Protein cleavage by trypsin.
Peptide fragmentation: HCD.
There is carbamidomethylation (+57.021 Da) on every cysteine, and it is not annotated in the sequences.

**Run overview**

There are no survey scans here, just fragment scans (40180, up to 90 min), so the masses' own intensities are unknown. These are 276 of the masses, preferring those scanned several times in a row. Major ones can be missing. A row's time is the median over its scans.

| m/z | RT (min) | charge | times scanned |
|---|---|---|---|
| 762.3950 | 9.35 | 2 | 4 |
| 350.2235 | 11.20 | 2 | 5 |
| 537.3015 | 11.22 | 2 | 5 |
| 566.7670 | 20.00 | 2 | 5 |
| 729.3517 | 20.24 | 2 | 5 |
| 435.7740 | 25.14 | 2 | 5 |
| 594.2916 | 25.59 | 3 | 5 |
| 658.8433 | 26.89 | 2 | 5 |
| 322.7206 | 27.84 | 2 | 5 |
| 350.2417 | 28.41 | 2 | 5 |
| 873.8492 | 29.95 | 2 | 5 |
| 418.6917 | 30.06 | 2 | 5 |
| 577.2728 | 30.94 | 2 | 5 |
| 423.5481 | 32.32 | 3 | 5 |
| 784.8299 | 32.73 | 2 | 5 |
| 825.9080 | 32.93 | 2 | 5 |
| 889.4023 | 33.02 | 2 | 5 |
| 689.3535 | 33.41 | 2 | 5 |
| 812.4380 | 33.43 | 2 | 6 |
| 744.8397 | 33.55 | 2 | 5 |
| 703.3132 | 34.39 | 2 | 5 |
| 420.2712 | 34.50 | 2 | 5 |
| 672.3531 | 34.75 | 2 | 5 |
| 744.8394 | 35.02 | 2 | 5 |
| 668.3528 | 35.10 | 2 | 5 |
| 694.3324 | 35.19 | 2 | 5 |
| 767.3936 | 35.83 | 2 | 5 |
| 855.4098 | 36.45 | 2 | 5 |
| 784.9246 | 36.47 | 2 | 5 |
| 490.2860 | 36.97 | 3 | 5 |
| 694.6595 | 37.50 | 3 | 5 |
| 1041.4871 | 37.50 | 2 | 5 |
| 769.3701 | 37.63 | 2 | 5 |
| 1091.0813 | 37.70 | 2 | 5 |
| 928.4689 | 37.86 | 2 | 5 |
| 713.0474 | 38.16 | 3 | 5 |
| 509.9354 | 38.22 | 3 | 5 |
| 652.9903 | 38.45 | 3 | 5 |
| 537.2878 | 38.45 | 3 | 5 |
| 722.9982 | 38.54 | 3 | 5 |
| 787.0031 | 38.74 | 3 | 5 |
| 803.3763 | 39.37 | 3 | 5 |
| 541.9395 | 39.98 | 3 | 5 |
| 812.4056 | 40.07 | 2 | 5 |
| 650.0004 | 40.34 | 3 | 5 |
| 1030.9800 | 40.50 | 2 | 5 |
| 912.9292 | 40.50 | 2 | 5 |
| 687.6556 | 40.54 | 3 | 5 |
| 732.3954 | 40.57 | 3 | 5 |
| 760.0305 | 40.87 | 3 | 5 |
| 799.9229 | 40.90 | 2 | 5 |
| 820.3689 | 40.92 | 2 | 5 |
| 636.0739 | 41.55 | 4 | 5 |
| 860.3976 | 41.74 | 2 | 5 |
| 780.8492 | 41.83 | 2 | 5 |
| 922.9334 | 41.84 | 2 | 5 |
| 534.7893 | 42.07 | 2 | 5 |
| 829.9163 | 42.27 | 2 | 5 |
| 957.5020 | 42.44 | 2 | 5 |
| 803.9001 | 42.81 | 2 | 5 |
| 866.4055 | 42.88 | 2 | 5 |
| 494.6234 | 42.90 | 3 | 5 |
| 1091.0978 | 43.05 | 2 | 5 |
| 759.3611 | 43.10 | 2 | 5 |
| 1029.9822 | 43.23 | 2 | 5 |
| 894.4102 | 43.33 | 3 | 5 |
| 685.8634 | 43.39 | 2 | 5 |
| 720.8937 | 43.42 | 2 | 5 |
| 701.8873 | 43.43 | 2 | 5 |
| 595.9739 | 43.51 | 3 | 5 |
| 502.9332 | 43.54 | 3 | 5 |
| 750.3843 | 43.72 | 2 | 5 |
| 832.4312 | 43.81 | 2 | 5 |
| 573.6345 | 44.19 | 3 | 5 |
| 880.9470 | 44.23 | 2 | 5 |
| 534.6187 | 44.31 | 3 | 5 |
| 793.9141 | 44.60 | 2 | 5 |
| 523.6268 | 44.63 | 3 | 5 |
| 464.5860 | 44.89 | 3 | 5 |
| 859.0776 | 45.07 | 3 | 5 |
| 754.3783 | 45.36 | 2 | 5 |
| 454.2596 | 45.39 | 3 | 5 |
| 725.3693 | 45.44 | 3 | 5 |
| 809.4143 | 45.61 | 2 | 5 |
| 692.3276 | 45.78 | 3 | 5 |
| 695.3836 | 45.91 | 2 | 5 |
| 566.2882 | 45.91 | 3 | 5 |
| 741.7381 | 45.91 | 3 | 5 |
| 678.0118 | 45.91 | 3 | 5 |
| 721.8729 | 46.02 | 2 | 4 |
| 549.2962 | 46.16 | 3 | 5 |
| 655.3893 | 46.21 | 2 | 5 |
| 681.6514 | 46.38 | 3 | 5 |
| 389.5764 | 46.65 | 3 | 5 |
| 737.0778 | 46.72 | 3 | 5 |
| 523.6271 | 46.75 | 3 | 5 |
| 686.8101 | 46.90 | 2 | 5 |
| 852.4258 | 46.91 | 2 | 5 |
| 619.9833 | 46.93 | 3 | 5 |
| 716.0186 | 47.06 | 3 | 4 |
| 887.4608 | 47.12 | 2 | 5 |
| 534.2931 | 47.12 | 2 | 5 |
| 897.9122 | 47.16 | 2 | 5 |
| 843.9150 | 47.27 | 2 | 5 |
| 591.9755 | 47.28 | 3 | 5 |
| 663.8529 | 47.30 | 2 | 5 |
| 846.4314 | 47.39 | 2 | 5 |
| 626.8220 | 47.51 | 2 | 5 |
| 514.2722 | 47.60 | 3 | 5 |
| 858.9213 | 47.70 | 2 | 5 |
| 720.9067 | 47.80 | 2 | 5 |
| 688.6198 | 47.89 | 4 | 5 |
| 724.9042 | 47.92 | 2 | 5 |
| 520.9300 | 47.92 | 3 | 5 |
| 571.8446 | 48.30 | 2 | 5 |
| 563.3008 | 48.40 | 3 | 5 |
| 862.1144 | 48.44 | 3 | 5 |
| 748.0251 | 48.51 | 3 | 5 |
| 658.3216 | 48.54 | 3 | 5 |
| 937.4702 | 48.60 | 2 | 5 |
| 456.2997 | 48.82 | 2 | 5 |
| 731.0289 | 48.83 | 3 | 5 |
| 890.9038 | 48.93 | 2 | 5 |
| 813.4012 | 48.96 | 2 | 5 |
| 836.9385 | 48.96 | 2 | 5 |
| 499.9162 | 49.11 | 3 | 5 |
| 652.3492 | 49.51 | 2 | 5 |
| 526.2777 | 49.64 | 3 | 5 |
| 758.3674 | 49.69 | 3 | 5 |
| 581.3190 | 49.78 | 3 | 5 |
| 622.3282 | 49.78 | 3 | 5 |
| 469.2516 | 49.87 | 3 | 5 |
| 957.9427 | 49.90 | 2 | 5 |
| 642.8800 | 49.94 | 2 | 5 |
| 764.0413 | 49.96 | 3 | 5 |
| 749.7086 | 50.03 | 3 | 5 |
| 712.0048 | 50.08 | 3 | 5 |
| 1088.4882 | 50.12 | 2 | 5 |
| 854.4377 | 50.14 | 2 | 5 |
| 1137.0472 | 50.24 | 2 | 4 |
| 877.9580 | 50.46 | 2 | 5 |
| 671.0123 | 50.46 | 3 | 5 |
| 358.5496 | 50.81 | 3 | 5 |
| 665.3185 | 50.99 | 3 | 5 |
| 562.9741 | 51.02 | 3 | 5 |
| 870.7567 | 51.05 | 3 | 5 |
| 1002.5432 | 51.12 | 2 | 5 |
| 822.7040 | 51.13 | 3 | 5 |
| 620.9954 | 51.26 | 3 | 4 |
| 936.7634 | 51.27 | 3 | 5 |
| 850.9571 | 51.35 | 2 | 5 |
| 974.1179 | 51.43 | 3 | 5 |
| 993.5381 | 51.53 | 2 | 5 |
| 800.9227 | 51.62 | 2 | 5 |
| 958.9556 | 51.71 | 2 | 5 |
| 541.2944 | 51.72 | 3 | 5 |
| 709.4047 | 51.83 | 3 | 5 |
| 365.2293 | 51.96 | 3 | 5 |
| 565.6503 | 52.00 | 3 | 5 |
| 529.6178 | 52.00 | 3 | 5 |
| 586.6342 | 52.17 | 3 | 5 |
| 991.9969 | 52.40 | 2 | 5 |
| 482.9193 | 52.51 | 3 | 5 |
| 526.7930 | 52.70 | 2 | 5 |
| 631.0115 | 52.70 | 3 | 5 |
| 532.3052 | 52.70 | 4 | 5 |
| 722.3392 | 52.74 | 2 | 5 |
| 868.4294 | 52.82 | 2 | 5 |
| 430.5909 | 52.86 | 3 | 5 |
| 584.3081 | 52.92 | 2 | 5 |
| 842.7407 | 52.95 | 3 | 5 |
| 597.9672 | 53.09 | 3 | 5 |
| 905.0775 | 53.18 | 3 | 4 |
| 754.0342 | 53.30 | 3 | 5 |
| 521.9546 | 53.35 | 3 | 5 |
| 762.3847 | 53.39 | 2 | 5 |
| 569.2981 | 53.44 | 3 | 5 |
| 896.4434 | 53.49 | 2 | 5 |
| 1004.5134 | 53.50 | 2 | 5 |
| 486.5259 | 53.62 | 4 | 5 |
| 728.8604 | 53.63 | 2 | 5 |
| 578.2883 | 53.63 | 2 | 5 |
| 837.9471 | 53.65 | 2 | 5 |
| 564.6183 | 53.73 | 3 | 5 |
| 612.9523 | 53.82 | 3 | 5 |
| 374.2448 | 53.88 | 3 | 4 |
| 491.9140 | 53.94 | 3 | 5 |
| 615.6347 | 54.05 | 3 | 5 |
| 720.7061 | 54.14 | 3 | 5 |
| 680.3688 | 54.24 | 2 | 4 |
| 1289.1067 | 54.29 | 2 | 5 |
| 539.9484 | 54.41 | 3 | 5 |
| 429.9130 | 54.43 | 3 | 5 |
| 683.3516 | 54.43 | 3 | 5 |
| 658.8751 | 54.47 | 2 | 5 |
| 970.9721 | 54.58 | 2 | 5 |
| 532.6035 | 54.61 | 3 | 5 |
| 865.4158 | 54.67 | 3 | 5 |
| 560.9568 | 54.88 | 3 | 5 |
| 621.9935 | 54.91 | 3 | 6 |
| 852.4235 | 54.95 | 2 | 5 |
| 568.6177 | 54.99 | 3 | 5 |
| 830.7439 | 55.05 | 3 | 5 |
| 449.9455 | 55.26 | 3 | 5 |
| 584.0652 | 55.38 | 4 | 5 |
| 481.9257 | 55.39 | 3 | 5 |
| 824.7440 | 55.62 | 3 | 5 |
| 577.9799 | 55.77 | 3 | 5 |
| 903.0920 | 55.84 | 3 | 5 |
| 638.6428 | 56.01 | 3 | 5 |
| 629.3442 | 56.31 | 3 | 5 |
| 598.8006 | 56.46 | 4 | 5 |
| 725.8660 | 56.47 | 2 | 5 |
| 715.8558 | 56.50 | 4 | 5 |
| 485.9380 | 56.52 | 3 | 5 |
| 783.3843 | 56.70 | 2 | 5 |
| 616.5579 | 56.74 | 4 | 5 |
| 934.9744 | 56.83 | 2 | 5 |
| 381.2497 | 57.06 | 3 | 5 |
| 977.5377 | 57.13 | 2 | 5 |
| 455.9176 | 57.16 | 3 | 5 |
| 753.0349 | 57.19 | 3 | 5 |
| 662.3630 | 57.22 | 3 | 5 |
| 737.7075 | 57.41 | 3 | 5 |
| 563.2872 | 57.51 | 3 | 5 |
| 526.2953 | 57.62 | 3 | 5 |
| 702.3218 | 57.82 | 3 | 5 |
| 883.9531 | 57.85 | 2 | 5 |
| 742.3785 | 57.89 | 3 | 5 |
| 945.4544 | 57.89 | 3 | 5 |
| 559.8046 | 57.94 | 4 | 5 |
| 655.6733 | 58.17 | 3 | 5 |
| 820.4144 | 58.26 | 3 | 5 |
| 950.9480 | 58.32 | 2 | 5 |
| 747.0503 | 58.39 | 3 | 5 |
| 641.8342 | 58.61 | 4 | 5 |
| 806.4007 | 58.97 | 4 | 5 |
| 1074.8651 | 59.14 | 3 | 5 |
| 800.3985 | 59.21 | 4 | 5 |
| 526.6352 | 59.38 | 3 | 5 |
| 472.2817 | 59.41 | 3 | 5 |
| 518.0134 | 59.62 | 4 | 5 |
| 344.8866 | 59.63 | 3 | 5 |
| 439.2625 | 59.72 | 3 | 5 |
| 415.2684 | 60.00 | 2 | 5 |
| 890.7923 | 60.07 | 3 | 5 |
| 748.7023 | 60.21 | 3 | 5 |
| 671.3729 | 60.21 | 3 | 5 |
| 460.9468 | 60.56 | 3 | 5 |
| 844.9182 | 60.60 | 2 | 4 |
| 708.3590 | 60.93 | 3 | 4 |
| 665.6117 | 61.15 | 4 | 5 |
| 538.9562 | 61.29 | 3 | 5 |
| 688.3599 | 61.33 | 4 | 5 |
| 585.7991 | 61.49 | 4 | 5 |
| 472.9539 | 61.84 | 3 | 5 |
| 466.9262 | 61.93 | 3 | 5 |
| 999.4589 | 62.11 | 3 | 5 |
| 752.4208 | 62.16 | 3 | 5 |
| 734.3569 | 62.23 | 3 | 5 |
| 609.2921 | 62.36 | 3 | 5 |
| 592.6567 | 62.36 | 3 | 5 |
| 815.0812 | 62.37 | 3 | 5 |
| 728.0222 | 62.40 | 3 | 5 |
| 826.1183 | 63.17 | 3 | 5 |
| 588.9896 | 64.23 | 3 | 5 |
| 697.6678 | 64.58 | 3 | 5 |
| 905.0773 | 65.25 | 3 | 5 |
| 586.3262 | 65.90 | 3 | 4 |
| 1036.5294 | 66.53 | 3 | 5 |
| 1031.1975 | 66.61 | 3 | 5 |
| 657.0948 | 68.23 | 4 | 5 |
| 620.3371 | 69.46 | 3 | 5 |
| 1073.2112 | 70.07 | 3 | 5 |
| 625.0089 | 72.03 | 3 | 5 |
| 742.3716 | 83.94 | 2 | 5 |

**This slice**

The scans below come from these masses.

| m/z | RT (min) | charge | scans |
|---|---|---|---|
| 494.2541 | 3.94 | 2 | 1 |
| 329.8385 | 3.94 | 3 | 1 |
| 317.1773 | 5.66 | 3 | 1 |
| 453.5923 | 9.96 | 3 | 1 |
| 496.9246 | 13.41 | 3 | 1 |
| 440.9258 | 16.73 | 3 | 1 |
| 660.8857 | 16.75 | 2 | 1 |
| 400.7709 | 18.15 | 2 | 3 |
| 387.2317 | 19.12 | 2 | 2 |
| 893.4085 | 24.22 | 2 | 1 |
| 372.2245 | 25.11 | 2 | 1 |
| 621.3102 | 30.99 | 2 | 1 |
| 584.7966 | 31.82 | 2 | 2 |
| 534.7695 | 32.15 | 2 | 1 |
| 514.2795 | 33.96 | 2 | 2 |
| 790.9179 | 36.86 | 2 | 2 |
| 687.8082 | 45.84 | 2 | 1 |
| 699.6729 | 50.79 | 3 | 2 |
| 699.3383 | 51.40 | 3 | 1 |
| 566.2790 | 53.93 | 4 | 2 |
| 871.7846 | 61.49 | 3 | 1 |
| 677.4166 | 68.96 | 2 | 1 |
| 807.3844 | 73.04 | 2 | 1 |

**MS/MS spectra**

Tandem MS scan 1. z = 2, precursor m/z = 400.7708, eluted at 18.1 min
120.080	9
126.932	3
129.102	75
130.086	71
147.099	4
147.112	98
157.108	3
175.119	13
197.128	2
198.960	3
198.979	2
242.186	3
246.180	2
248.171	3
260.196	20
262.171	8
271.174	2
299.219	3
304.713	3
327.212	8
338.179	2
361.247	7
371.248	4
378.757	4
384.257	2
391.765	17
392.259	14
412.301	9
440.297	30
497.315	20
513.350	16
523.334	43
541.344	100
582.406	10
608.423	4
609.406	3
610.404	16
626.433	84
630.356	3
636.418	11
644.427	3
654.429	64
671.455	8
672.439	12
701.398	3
Assignments:
y1-H2O	129.102
y1-NH3	130.086
y1	147.112
y2-H2O	242.186
y2	260.196
b5-H2O++	262.171
b5++	271.174
a3	299.219
b3	327.212
y3	361.247
parent-H2O++	391.765
parent-NH3++	392.259
a4	412.301
b4	440.297
a5	513.350
b5-H2O	523.334
b5	541.344
a6	626.433
b6-H2O	636.418
y6	644.427
b6	654.429
Candidate: RGILTLK
Probability correct: 80%
Other contenders: nothing close

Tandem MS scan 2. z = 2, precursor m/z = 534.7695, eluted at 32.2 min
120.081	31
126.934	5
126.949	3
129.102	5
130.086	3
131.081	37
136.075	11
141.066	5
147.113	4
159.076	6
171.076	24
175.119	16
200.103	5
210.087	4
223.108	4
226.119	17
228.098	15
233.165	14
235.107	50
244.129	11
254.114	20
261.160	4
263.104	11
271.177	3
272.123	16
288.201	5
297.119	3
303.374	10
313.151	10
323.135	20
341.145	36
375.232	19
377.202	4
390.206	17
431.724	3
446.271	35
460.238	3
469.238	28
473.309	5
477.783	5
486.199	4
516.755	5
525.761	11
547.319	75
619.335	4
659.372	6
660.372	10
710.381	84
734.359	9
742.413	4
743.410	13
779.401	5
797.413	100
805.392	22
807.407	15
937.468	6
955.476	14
Assignments:
int. GT-CO	131.081
imm Y	136.075
int. GT-H2O	141.066
int. GT	159.076
b2	171.076
y1	175.119
a3	244.129
b3-H2O	254.114
y2-NH3	271.177
b3	272.123
y2	288.201
b4-H2O	341.145
y3	375.232
y7-H2O++	390.206
y4	446.271
y9-H2O++	469.238
parent-H2O++	525.761
y5	547.319
y6	710.381
y7-H2O	779.401
y7	797.413
y9-H2O	937.468
y9	955.476
Candidate: (ac)-AGTSYTASLR
Probability correct: 99%
Other contenders: nothing close

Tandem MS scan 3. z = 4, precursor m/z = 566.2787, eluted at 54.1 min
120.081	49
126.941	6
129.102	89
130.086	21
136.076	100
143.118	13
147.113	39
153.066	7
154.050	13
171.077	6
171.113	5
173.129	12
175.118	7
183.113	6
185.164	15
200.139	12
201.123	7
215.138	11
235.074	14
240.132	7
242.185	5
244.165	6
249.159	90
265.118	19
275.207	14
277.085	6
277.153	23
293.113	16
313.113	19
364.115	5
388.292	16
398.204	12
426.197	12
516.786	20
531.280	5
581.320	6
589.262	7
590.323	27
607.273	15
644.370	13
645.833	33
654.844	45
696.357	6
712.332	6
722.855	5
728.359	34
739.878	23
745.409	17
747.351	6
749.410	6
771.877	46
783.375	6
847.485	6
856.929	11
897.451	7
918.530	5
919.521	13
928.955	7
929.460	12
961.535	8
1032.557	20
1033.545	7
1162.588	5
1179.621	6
Assignments:
imm F	120.081
y1-H2O	129.102
y1-NH3	130.086
imm Y	136.076
int. GL-CO	143.118
y1	147.113
int. GL	171.113
int. LS-CO	173.129
int. LS-H2O	183.113
int. LS	201.123
int. LK	242.185
a2	249.159
int. YE-CO	265.118
y2	275.207
b2	277.153
int. YE	293.113
y3	388.292
b6-H2O	589.262
b6	607.273
y12++	728.359
y13++	771.877
y7	847.485
y15++	856.929
y17++	928.955
y17++ 13C	929.460
y8	961.535
Candidate: LYEGSGLSMEFSNSEKDLKK
Probability correct: 99%
Other contenders: nothing close

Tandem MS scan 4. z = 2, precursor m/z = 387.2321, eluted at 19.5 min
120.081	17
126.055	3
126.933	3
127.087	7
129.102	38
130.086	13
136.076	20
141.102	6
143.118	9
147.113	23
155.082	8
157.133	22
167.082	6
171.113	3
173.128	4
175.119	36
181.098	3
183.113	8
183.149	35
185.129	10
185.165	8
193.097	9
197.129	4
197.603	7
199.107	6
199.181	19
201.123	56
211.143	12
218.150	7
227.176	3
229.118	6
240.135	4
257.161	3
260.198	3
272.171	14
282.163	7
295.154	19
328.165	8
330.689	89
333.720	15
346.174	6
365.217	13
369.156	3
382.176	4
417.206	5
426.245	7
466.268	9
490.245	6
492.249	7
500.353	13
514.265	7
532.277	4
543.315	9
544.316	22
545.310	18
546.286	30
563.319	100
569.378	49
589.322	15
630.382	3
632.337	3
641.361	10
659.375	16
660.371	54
Assignments:
imm F	120.081
y1-H2O	129.102
y1-NH3	130.086
y1	147.113
int. PT-CO	171.113
int. PT-H2O	181.098
a2	183.149
int. PT	199.107
y2-NH3	201.123
b2	211.143
y2	218.150
y5++	282.163
int. PTF-H2O	328.165
y6++	330.689
int. PTF	346.174
y3	365.217
y4	466.268
int. PPTFA	514.265
y5-H2O	545.310
y5	563.319
y6	660.371
Candidate: LPPTFAK
Probability correct: 95%
Other contenders: nothing close

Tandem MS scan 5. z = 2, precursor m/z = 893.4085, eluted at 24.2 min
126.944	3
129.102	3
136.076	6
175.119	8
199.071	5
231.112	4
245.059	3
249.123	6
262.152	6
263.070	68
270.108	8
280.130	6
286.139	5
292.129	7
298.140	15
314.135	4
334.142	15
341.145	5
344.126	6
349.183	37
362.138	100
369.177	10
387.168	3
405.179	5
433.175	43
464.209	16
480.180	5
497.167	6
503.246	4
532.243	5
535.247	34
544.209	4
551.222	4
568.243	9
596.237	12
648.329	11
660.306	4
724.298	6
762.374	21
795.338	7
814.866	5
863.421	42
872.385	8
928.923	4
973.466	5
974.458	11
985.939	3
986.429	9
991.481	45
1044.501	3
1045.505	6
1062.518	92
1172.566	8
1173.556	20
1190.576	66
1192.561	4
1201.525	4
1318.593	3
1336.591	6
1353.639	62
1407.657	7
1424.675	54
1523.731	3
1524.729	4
Assignments:
imm Y	136.076
y1	175.119
b2-CH4SO	199.071
b2-H2O	245.059
y2	262.152
b2	263.070
int. DVA	286.139
int. YQ	292.129
b3-CH4SO	298.140
a3	334.142
b3-H2O	344.126
y3	349.183
b3	362.138
b4-CH4SO	369.177
a4	405.179
b4	433.175
y4	464.209
b5-CH4SO	532.243
y5	535.247
a5	568.243
b5	596.237
y6	648.329
b6	724.298
y7	762.374
b7	795.338
y8	863.421
y9-H2O	973.466
y9-NH3	974.458
y9	991.481
y10-H2O	1044.501
y10	1062.518
y11-H2O	1172.566
y11-NH3	1173.556
y11	1190.576
y12	1353.639
y13-NH3	1407.657
y13	1424.675
Candidate: M(ox)DVAYQAQTNIADSSR
Probability correct: 99%
Other contenders: nothing close

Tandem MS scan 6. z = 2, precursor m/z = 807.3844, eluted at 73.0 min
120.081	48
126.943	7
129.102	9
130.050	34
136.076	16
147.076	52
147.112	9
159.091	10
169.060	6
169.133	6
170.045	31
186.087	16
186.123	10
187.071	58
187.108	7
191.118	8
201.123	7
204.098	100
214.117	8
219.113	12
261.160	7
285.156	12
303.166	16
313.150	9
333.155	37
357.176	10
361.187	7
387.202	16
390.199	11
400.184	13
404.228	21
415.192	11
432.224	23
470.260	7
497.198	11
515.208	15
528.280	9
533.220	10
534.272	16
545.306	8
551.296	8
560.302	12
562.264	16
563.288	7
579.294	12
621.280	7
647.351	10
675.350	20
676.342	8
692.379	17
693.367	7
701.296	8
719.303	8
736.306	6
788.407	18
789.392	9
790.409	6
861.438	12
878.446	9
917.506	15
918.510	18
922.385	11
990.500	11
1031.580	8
Assignments:
imm F	120.081
y1-NH3	130.050
y1	147.076
imm W	159.091
y2-H2O	186.087
int. NV-CO	186.123
y2-NH3	187.071
int. SV	187.108
a2	191.118
y2	204.098
int. NV	214.117
b2	219.113
int. FL	261.160
y3-H2O	285.156
y3	303.166
b3	333.155
int. NVF	361.187
y4	390.199
a4	404.228
b4-NH3	415.192
b4	432.224
a5	551.296
b5-NH3	562.264
b5	579.294
y7	621.280
b6-NH3	675.350
b6	692.379
y8	736.306
b7-NH3	861.438
b7	878.446
y9	922.385
Candidate: FANVFLWDSGSSVGQ
Probability correct: 99%
Other contenders: nothing close

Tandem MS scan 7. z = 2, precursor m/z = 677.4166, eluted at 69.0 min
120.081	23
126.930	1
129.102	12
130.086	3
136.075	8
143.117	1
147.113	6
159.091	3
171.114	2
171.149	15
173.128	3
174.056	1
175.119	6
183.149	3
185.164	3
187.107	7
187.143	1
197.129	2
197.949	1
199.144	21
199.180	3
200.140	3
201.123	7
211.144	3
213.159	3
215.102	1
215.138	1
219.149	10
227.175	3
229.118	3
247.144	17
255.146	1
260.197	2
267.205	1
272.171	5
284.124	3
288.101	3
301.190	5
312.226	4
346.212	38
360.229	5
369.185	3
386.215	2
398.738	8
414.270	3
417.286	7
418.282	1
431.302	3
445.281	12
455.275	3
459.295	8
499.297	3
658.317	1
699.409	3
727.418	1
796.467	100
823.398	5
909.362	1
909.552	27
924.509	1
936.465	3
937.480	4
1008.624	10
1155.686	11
Assignments:
imm F	120.081
a2	171.149
int. TV-CO	173.128
y1	175.119
int. LP-CO	183.149
int. VL-CO	185.164
b2	199.144
int. TV	201.123
int. LP	211.144
int. VL	213.159
int. VF-CO	219.149
int. VF	247.144
y2-NH3	255.146
y2	272.171
b3	346.212
int. FVL	360.229
y3-NH3	369.185
y3	386.215
y7++	398.738
a4	417.286
b4	445.281
y8++	455.275
int. VFVL	459.295
y4	499.297
y6	699.409
y7	796.467
y8	909.552
y9	1008.624
y10	1155.686
Candidate: VVFVLPTVLNPR
Probability correct: 99%
Other contenders: nothing close

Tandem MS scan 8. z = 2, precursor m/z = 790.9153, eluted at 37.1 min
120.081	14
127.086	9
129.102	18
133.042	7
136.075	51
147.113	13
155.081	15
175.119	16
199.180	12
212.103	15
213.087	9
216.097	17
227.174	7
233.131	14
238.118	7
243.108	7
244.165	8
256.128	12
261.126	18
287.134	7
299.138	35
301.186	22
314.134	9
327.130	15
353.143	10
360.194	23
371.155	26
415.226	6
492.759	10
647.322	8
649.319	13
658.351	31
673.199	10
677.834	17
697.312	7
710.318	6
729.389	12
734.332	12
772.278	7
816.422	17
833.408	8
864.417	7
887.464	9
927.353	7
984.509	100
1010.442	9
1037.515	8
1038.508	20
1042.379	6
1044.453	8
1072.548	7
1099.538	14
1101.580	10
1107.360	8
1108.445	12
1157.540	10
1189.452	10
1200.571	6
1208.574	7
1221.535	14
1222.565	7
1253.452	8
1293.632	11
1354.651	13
Assignments:
y1	175.119
a2	199.180
b2	227.174
int. GPT-H2O	238.118
int. GPT	256.128
int. PTD	314.134
int. GPTD	371.155
y4-NH3	415.226
y10++	492.759
y13++	649.319
y6	658.351
y14++	677.834
y7	729.389
y8	816.422
y9	887.464
y10	984.509
y11	1099.538
b14	1293.632
y14	1354.651
Candidate: LLGPTDPASAPEGSLR
Probability correct: 99%
Other contenders: nothing close

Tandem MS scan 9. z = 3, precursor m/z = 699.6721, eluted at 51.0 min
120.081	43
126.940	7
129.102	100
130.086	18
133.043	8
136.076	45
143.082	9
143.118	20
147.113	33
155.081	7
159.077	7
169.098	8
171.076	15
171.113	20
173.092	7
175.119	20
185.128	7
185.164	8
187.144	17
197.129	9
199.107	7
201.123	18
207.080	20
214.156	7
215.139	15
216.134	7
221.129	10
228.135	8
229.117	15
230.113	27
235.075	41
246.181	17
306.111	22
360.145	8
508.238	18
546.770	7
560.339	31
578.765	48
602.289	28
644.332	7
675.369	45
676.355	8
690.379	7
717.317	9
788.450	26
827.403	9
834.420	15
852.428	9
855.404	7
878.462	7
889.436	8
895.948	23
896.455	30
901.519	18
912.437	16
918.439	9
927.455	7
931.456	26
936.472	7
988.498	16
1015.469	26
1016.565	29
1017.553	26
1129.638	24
Assignments:
y1-H2O	129.102
y1-NH3	130.086
y1	147.113
b2-CH4SO	171.076
a2	207.080
b2	235.075
y2	246.181
b3	306.111
y6	560.339
y7	675.369
y8	788.450
y16++	852.428
y17++	895.948
y17++ 13C	896.455
y9	901.519
y18++	931.456
y10	1016.565
y11	1129.638
Candidate: M(ox)SASDEDSKIDLLDGASVVK picked at isotope +1
Probability correct: 99%
Other contenders: nothing close

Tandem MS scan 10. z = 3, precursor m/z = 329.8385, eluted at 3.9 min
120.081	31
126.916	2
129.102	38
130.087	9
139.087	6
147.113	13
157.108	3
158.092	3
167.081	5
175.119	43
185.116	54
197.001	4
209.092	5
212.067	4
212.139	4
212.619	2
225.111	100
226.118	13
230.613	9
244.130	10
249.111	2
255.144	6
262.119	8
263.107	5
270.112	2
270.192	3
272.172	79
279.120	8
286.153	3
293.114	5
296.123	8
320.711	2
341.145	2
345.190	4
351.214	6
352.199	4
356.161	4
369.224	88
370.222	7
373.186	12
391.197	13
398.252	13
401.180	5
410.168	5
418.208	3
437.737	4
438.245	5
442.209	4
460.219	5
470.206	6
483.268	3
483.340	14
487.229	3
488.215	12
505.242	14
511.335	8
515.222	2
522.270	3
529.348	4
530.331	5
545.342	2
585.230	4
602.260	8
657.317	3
Assignments:
imm F	120.081
y1-H2O	157.108
y1-NH3	158.092
y1	175.119
y3++	185.116
b2-H2O	226.118
b2	244.130
y2-NH3	255.144
int. FN	262.119
y2	272.172
y3-H2O	351.214
y3-NH3	352.199
y3	369.224
b3-H2O	373.186
b3	391.197
y4	483.268
b4-H2O	487.229
b4-NH3	488.215
b4	505.242
b5-NH3	602.260
Candidate: DKFNNPPR
Probability correct: 98%
Other contenders: nothing close

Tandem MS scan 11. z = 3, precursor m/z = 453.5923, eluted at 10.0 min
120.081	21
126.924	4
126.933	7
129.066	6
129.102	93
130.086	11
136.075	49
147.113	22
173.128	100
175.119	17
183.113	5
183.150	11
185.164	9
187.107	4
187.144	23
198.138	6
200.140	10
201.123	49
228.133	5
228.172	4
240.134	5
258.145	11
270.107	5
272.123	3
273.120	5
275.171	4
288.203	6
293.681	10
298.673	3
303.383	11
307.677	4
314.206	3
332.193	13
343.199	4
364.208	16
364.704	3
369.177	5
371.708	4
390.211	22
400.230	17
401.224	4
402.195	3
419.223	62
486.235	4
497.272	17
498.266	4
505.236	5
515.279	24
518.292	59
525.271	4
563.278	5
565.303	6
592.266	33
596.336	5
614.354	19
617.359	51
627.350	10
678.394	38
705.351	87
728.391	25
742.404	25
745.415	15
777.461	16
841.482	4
Assignments:
y1-H2O	129.102
y1-NH3	130.086
y1	147.113
b2	228.172
b5++	258.145
int. SGQ	273.120
y2	275.171
b6-H2O++	298.673
b6++	307.677
y3	332.193
b3	343.199
y7-H2O++	364.208
y7-NH3++	364.704
b7++	371.708
y4-NH3	402.195
y4	419.223
b5-H2O	497.272
b5	515.279
y5	518.292
b6-H2O	596.336
b6	614.354
y6	617.359
y7-NH3	728.391
b7	742.404
y7	745.415
b8	841.482
Candidate: VKDATVQVVSGQK
Probability correct: 99%
Other contenders: nothing close

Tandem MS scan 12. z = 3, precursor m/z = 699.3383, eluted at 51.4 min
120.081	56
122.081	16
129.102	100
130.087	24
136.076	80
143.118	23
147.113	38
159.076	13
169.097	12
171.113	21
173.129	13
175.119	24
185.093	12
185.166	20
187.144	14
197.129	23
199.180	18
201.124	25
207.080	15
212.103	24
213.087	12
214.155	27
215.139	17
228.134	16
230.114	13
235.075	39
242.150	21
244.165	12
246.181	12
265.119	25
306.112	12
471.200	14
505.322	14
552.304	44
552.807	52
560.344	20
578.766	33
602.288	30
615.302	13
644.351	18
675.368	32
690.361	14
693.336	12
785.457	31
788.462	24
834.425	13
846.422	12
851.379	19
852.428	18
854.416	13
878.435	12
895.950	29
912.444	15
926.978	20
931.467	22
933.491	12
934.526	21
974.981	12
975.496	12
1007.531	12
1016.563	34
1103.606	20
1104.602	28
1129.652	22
Assignments:
y1-H2O	129.102
y1-NH3	130.087
y1	147.113
y3++	173.129
a2	207.080
b2	235.075
y2	246.181
b3	306.112
y6	560.344
y7	675.368
parent-H2O+++	693.336
y8	788.462
y16++	852.428
y17++	895.950
y18++	931.467
y19++	974.981
y10	1016.563
y11	1129.652
Candidate: M(ox)SASDEDSKIDLLDGASVVK
Probability correct: 99%
Other contenders: nothing close

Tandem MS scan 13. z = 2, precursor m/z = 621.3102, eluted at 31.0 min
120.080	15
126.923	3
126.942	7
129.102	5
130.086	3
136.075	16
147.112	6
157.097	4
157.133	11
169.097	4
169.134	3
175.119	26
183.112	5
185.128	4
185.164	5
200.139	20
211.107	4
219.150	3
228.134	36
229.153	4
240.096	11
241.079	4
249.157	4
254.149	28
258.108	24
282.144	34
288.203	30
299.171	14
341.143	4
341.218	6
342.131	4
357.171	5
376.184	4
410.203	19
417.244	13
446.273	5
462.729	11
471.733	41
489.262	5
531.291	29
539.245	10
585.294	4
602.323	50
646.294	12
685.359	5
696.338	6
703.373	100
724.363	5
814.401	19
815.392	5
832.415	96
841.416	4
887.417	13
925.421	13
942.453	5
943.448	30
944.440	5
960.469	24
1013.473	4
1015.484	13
Assignments:
y1	175.119
int. VQ-CO	200.139
int. VQ	228.134
int. QE-H2O	240.096
a3	254.149
int. QE	258.108
b3	282.144
y2	288.203
int. AVQ	299.171
b4	410.203
y3	417.244
y8-H2O++	471.733
y4	531.291
b5	539.245
y5-NH3	585.294
y5	602.323
y6-H2O	685.359
y6	703.373
y7-H2O	814.401
y7-NH3	815.392
y7	832.415
y8-NH3	943.448
y8	960.469
Candidate: (pyro)-QAVQETANELR
Probability correct: 99%
Other contenders: nothing close

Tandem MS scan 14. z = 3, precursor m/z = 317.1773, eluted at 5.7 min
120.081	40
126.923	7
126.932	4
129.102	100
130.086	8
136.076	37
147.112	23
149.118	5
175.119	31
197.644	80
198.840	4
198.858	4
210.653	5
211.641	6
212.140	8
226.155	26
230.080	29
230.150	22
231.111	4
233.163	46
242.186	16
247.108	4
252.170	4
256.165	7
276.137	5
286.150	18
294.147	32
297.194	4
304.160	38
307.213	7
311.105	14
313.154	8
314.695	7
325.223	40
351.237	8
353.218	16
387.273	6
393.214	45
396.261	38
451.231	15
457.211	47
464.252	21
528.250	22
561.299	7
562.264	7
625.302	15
Assignments:
y1-H2O	129.102
y1-NH3	130.086
imm Y	136.076
y1	147.112
b4++	211.641
b2	226.155
y2-CH4SO	230.150
y2-H2O	276.137
y2	294.147
b3-H2O	307.213
y5++	313.154
b3	325.223
y3-CH4SO	393.214
int. KVPA	396.261
y3	457.211
y4-CH4SO	464.252
y4	528.250
y5-CH4SO	561.299
y5	625.302
Candidate: PKVPAYM(ox)K
Probability correct: 99%
Other contenders: nothing close

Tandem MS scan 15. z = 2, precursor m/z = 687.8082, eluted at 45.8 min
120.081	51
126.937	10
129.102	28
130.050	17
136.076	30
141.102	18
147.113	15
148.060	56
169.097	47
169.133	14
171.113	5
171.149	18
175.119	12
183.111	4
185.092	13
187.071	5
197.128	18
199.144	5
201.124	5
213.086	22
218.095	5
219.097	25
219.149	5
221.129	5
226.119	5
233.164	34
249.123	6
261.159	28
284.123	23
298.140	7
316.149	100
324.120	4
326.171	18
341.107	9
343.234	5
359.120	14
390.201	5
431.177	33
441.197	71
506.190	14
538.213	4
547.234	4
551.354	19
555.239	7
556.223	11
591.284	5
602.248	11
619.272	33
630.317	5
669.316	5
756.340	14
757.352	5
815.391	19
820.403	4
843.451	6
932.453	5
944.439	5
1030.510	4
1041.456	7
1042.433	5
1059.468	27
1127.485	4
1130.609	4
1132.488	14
Assignments:
imm F	120.081
y1-H2O	130.050
int. PA-CO	141.102
y1	148.060
int. PA	169.097
int. PV-CO	169.133
int. DP-CO	185.092
int. PV	197.128
int. DP	213.086
y2	219.097
a2	233.164
b2	261.159
int. DPA	284.123
y3-H2O	298.140
y3	316.149
int. PVE	326.171
int. END-H2O	341.107
int. END	359.120
b3	390.201
y4	431.177
int. DPVE	441.197
int. FEND	506.190
b5-NH3	602.248
b5	619.272
y7	756.340
b7	815.391
b8	944.439
b9-H2O	1041.456
b9-NH3	1042.433
b9	1059.468
Candidate: LFENDPVEDPAE
Probability correct: 99%
Other contenders: nothing close

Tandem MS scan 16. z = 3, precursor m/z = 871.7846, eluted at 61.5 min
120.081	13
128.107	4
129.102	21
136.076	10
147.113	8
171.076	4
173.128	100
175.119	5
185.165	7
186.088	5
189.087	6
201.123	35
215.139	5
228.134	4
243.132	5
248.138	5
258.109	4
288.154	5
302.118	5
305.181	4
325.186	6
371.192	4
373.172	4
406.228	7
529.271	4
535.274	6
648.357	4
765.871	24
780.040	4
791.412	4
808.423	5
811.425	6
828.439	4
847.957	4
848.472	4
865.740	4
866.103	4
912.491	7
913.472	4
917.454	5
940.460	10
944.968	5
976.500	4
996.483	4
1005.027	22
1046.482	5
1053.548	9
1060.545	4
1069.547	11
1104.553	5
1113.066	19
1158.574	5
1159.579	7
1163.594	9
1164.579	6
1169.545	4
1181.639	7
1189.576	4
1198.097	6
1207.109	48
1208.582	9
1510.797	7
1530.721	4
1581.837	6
Assignments:
y1-H2O	129.102
imm Y	136.076
y1	147.113
int. ST-H2O	171.076
a2	173.128
int. GQ	186.088
int. ST	189.087
b2	201.123
int. EL-CO	215.139
int. EL	243.132
int. QE	258.109
b3	288.154
y3	305.181
b4-H2O	371.192
y4	406.228
y5	535.274
y6	648.357
y14++	791.412
y7	811.425
b16-H2O++	828.439
y15++	847.957
parent-NH3+++	866.103
y16++	912.491
y8	940.460
y17++	976.500
y18++	1005.027
y9	1053.548
y19-H2O++	1060.545
y19++	1069.547
b20++	1104.553
y20++	1113.066
y21++	1163.594
y10	1181.639
b22-H2O++	1189.576
y22-H2O++	1198.097
y22++	1207.109
y13	1510.797
y14	1581.837
Candidate: TVSTSEGQELASELKIEYIETSAK
Probability correct: 90%
Other contenders: nothing close

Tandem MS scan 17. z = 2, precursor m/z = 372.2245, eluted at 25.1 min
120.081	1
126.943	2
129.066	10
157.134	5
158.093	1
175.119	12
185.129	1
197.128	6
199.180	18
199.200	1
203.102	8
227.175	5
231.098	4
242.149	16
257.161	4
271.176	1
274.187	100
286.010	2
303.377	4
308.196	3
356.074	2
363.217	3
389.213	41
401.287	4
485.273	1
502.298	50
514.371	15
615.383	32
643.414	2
Assignments:
b2	129.066
int. AL-CO	157.134
y1-NH3	158.093
y1	175.119
int. AL	185.129
int. LL-CO	199.180
int. LL	227.175
b3	242.149
y2-NH3	257.161
y2	274.187
y5++	308.196
parent-H2O++	363.217
y3	389.213
y4-NH3	485.273
y4	502.298
y5	615.383
Candidate: GALLDVR
Probability correct: 80%
Other contenders: nothing close

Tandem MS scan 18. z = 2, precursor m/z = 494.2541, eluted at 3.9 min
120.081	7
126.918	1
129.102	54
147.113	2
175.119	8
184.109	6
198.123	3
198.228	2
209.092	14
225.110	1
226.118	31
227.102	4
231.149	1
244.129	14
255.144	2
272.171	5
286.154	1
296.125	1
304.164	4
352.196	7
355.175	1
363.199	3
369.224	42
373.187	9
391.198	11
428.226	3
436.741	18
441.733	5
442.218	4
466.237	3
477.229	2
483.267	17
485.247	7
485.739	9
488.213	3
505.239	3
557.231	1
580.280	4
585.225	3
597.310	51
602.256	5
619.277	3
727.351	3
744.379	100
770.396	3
Same neutral mass as scan 10, in a different charge state and at about the same time. Shared peaks include scan 10's b2, b3, b4, y1, y2, y3 and y4.
Assignments:
imm F	120.081
y1	175.119
b2-H2O	226.118
b2-NH3	227.102
b2	244.129
y2-NH3	255.144
y2	272.171
y3-NH3	352.196
a3	363.199
y3	369.224
b3-H2O	373.187
b3	391.198
y7-NH3++	428.226
y7++	436.741
y4-NH3	466.237
y4	483.267
parent-H2O++	485.247
parent-NH3++	485.739
b4-NH3	488.213
b4	505.239
y5-NH3	580.280
y5	597.310
b5-NH3	602.256
b5	619.277
y6-NH3	727.351
y6	744.379
Candidate: DKFNNPPR
Probability correct: 99%
Other contenders: nothing close

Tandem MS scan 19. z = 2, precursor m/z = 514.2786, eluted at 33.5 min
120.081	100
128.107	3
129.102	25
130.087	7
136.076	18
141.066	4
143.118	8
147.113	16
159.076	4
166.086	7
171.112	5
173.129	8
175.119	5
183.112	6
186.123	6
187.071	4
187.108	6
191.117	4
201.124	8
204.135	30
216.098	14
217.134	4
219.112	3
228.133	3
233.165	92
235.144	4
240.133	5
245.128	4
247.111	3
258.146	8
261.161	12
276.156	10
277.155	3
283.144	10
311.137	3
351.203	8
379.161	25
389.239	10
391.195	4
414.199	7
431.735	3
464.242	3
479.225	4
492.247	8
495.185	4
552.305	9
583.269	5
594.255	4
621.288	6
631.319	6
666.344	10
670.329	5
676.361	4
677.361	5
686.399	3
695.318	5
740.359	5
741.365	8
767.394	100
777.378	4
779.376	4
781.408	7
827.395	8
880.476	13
Assignments:
imm F	120.081
y1-H2O	129.102
y1-NH3	130.087
imm Y	136.076
y1	147.113
int. TN	216.098
a2	233.165
y2-H2O	258.146
b2	261.161
y2	276.156
int. YL	277.155
int. TNY	379.161
y3	389.239
int. NYL	391.195
y7-H2O++	431.735
int. ITNY	492.247
y4	552.305
y5	666.344
y6	767.394
y7	880.476
Candidate: FITNYLEK
Probability correct: 70%
Other contenders: FITNYIEK (confidence 30%)

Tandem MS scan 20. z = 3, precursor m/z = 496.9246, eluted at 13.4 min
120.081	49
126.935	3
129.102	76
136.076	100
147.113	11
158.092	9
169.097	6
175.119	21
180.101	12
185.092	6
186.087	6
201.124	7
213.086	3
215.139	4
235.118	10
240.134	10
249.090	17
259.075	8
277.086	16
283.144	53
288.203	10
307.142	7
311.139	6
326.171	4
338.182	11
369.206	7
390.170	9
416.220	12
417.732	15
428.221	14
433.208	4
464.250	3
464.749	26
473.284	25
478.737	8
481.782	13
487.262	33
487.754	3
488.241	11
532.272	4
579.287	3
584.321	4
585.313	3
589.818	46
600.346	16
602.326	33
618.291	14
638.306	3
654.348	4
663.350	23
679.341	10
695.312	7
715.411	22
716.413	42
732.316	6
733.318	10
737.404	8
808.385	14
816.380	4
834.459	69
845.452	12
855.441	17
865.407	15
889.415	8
Assignments:
imm F	120.081
imm Y	136.076
y1-NH3	158.092
y1	175.119
int. SP	185.092
int. PH	235.118
a2	283.144
b2	311.139
y7++	369.206
y4	416.220
y8++	417.732
y9++	481.782
y5	487.262
y11++	589.818
y6	600.346
y12-H2O++	654.348
y12++	663.350
y7	737.404
y8	834.459
b7	889.415
Candidate: YFSEKPHIAGSPR
Probability correct: 99%
Other contenders: nothing close

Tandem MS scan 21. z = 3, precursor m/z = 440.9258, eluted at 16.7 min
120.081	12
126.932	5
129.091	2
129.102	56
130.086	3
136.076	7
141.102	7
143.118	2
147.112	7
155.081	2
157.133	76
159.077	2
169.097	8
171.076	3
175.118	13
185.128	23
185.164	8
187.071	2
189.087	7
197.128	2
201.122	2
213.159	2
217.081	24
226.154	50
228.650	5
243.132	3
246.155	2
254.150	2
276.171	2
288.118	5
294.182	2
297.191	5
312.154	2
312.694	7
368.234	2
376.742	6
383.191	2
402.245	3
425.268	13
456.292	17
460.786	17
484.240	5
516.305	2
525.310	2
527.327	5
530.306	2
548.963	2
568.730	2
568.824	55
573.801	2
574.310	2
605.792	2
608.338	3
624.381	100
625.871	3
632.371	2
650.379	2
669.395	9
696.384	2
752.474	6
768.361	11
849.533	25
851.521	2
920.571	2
Assignments:
int. AP-CO	141.102
a2	157.133
int. AP	169.097
y1	175.118
b2	185.128
int. SE-CO	189.087
int. LS	201.122
int. SE	217.081
int. PK	226.154
y4++	228.650
y2	246.155
b3-H2O	254.150
int. SEA	288.118
int. APK	297.191
y6++	312.694
y7++	376.742
b4-H2O	383.191
y8++	425.268
y4	456.292
y9++	460.786
y10-H2O++	516.305
y10++	525.310
y5	527.327
y11++	568.824
y6	624.381
y7	752.474
y8	849.533
y9	920.571
Candidate: ALSEAPKPAPIAR
Probability correct: 99%
Other contenders: nothing close

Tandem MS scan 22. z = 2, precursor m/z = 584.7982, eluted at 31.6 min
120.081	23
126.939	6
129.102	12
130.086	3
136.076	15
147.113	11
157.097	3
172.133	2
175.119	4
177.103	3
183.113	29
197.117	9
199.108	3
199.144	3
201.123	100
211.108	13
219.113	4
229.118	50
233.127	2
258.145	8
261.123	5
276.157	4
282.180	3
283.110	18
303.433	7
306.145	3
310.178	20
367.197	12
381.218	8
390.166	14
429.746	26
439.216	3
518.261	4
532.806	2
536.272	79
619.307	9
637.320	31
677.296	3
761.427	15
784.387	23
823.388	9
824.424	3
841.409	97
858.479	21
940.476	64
Assignments:
imm F	120.081
y1-H2O	129.102
y1-NH3	130.086
imm Y	136.076
y1	147.113
int. VG	157.097
int. TP	199.108
int. VV	199.144
a2	201.123
b2-H2O	211.108
b2	229.118
int. PY-CO	233.127
y2-H2O	258.145
int. PY	261.123
y2	276.157
int. GFT	306.145
b3-H2O	310.178
b4-H2O	367.197
int. PYE	390.166
y3	439.216
y4-H2O	518.261
y4	536.272
y5-H2O	619.307
y5	637.320
y6	784.387
y7	841.409
y8	940.476
Candidate: EVVGFTPYEK
Probability correct: 99%
Other contenders: nothing close

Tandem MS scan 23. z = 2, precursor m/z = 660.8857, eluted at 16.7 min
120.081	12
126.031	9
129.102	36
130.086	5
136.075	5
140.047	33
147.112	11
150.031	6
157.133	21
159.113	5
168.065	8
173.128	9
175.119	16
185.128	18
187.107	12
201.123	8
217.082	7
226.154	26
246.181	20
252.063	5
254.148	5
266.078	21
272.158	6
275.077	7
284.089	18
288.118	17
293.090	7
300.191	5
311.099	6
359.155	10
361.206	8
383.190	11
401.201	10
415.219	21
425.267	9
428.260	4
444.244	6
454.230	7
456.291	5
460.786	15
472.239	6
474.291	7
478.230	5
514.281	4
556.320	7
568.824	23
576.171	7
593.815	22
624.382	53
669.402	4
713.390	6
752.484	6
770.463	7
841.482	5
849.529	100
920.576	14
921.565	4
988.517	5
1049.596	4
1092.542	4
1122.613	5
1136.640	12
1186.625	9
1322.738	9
Same neutral mass as scan 21, at another charge and at about the same time. The peaks in common include scan 21's y4, y6, y7, y8, y8++, y9, y9++ and y11++.
Assignments:
a2	157.133
int. LS-CO	173.128
y1	175.119
b2	185.128
int. LS	201.123
int. SE	217.082
int. PK	226.154
b3-H2O	254.148
b3	272.158
int. SEA	288.118
b4-H2O	383.190
b4	401.201
y8++	425.267
a5	444.244
b5-H2O	454.230
y4	456.291
y9++	460.786
b5	472.239
y11++	568.824
y6	624.382
y7	752.484
y8	849.529
y9	920.576
y10	1049.596
y11	1136.640
Candidate: ALSEAPKPAPIAR
Probability correct: 99%
Other contenders: nothing close

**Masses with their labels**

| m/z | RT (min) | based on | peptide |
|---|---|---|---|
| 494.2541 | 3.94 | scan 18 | DKFNNPPR |
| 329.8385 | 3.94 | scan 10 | DKFNNPPR |
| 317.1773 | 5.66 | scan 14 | PKVPAYM(ox)K |
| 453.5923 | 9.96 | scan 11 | VKDATVQVVSGQK |
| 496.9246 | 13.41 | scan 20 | YFSEKPHIAGSPR |
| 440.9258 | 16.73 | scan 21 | ALSEAPKPAPIAR |
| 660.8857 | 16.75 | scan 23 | ALSEAPKPAPIAR |
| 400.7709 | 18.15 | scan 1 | RGILTLK (uncertain) |
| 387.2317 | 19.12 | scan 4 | LPPTFAK |
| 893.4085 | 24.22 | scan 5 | M(ox)DVAYQAQTNIADSSR |
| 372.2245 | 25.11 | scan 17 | GALLDVR (uncertain) |
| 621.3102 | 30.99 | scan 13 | (pyro)-QAVQETANELR |
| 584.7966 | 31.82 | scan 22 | EVVGFTPYEK |
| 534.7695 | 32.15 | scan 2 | (ac)-AGTSYTASLR |
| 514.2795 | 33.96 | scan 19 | FITNYLEK (I or L uncertain) |
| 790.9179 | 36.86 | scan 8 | LLGPTDPASAPEGSLR |
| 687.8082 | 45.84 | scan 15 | LFENDPVEDPAE |
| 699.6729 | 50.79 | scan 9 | M(ox)SASDEDSKIDLLDGASVVK picked at isotope +1 |
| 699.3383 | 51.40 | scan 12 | M(ox)SASDEDSKIDLLDGASVVK |
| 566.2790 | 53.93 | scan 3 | LYEGSGLSMEFSNSEKDLKK |
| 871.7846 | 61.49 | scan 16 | TVSTSEGQELASELKIEYIETSAK |
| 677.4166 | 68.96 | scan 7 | VVFVLPTVLNPR |
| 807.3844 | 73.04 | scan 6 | FANVFLWDSGSSVGQ |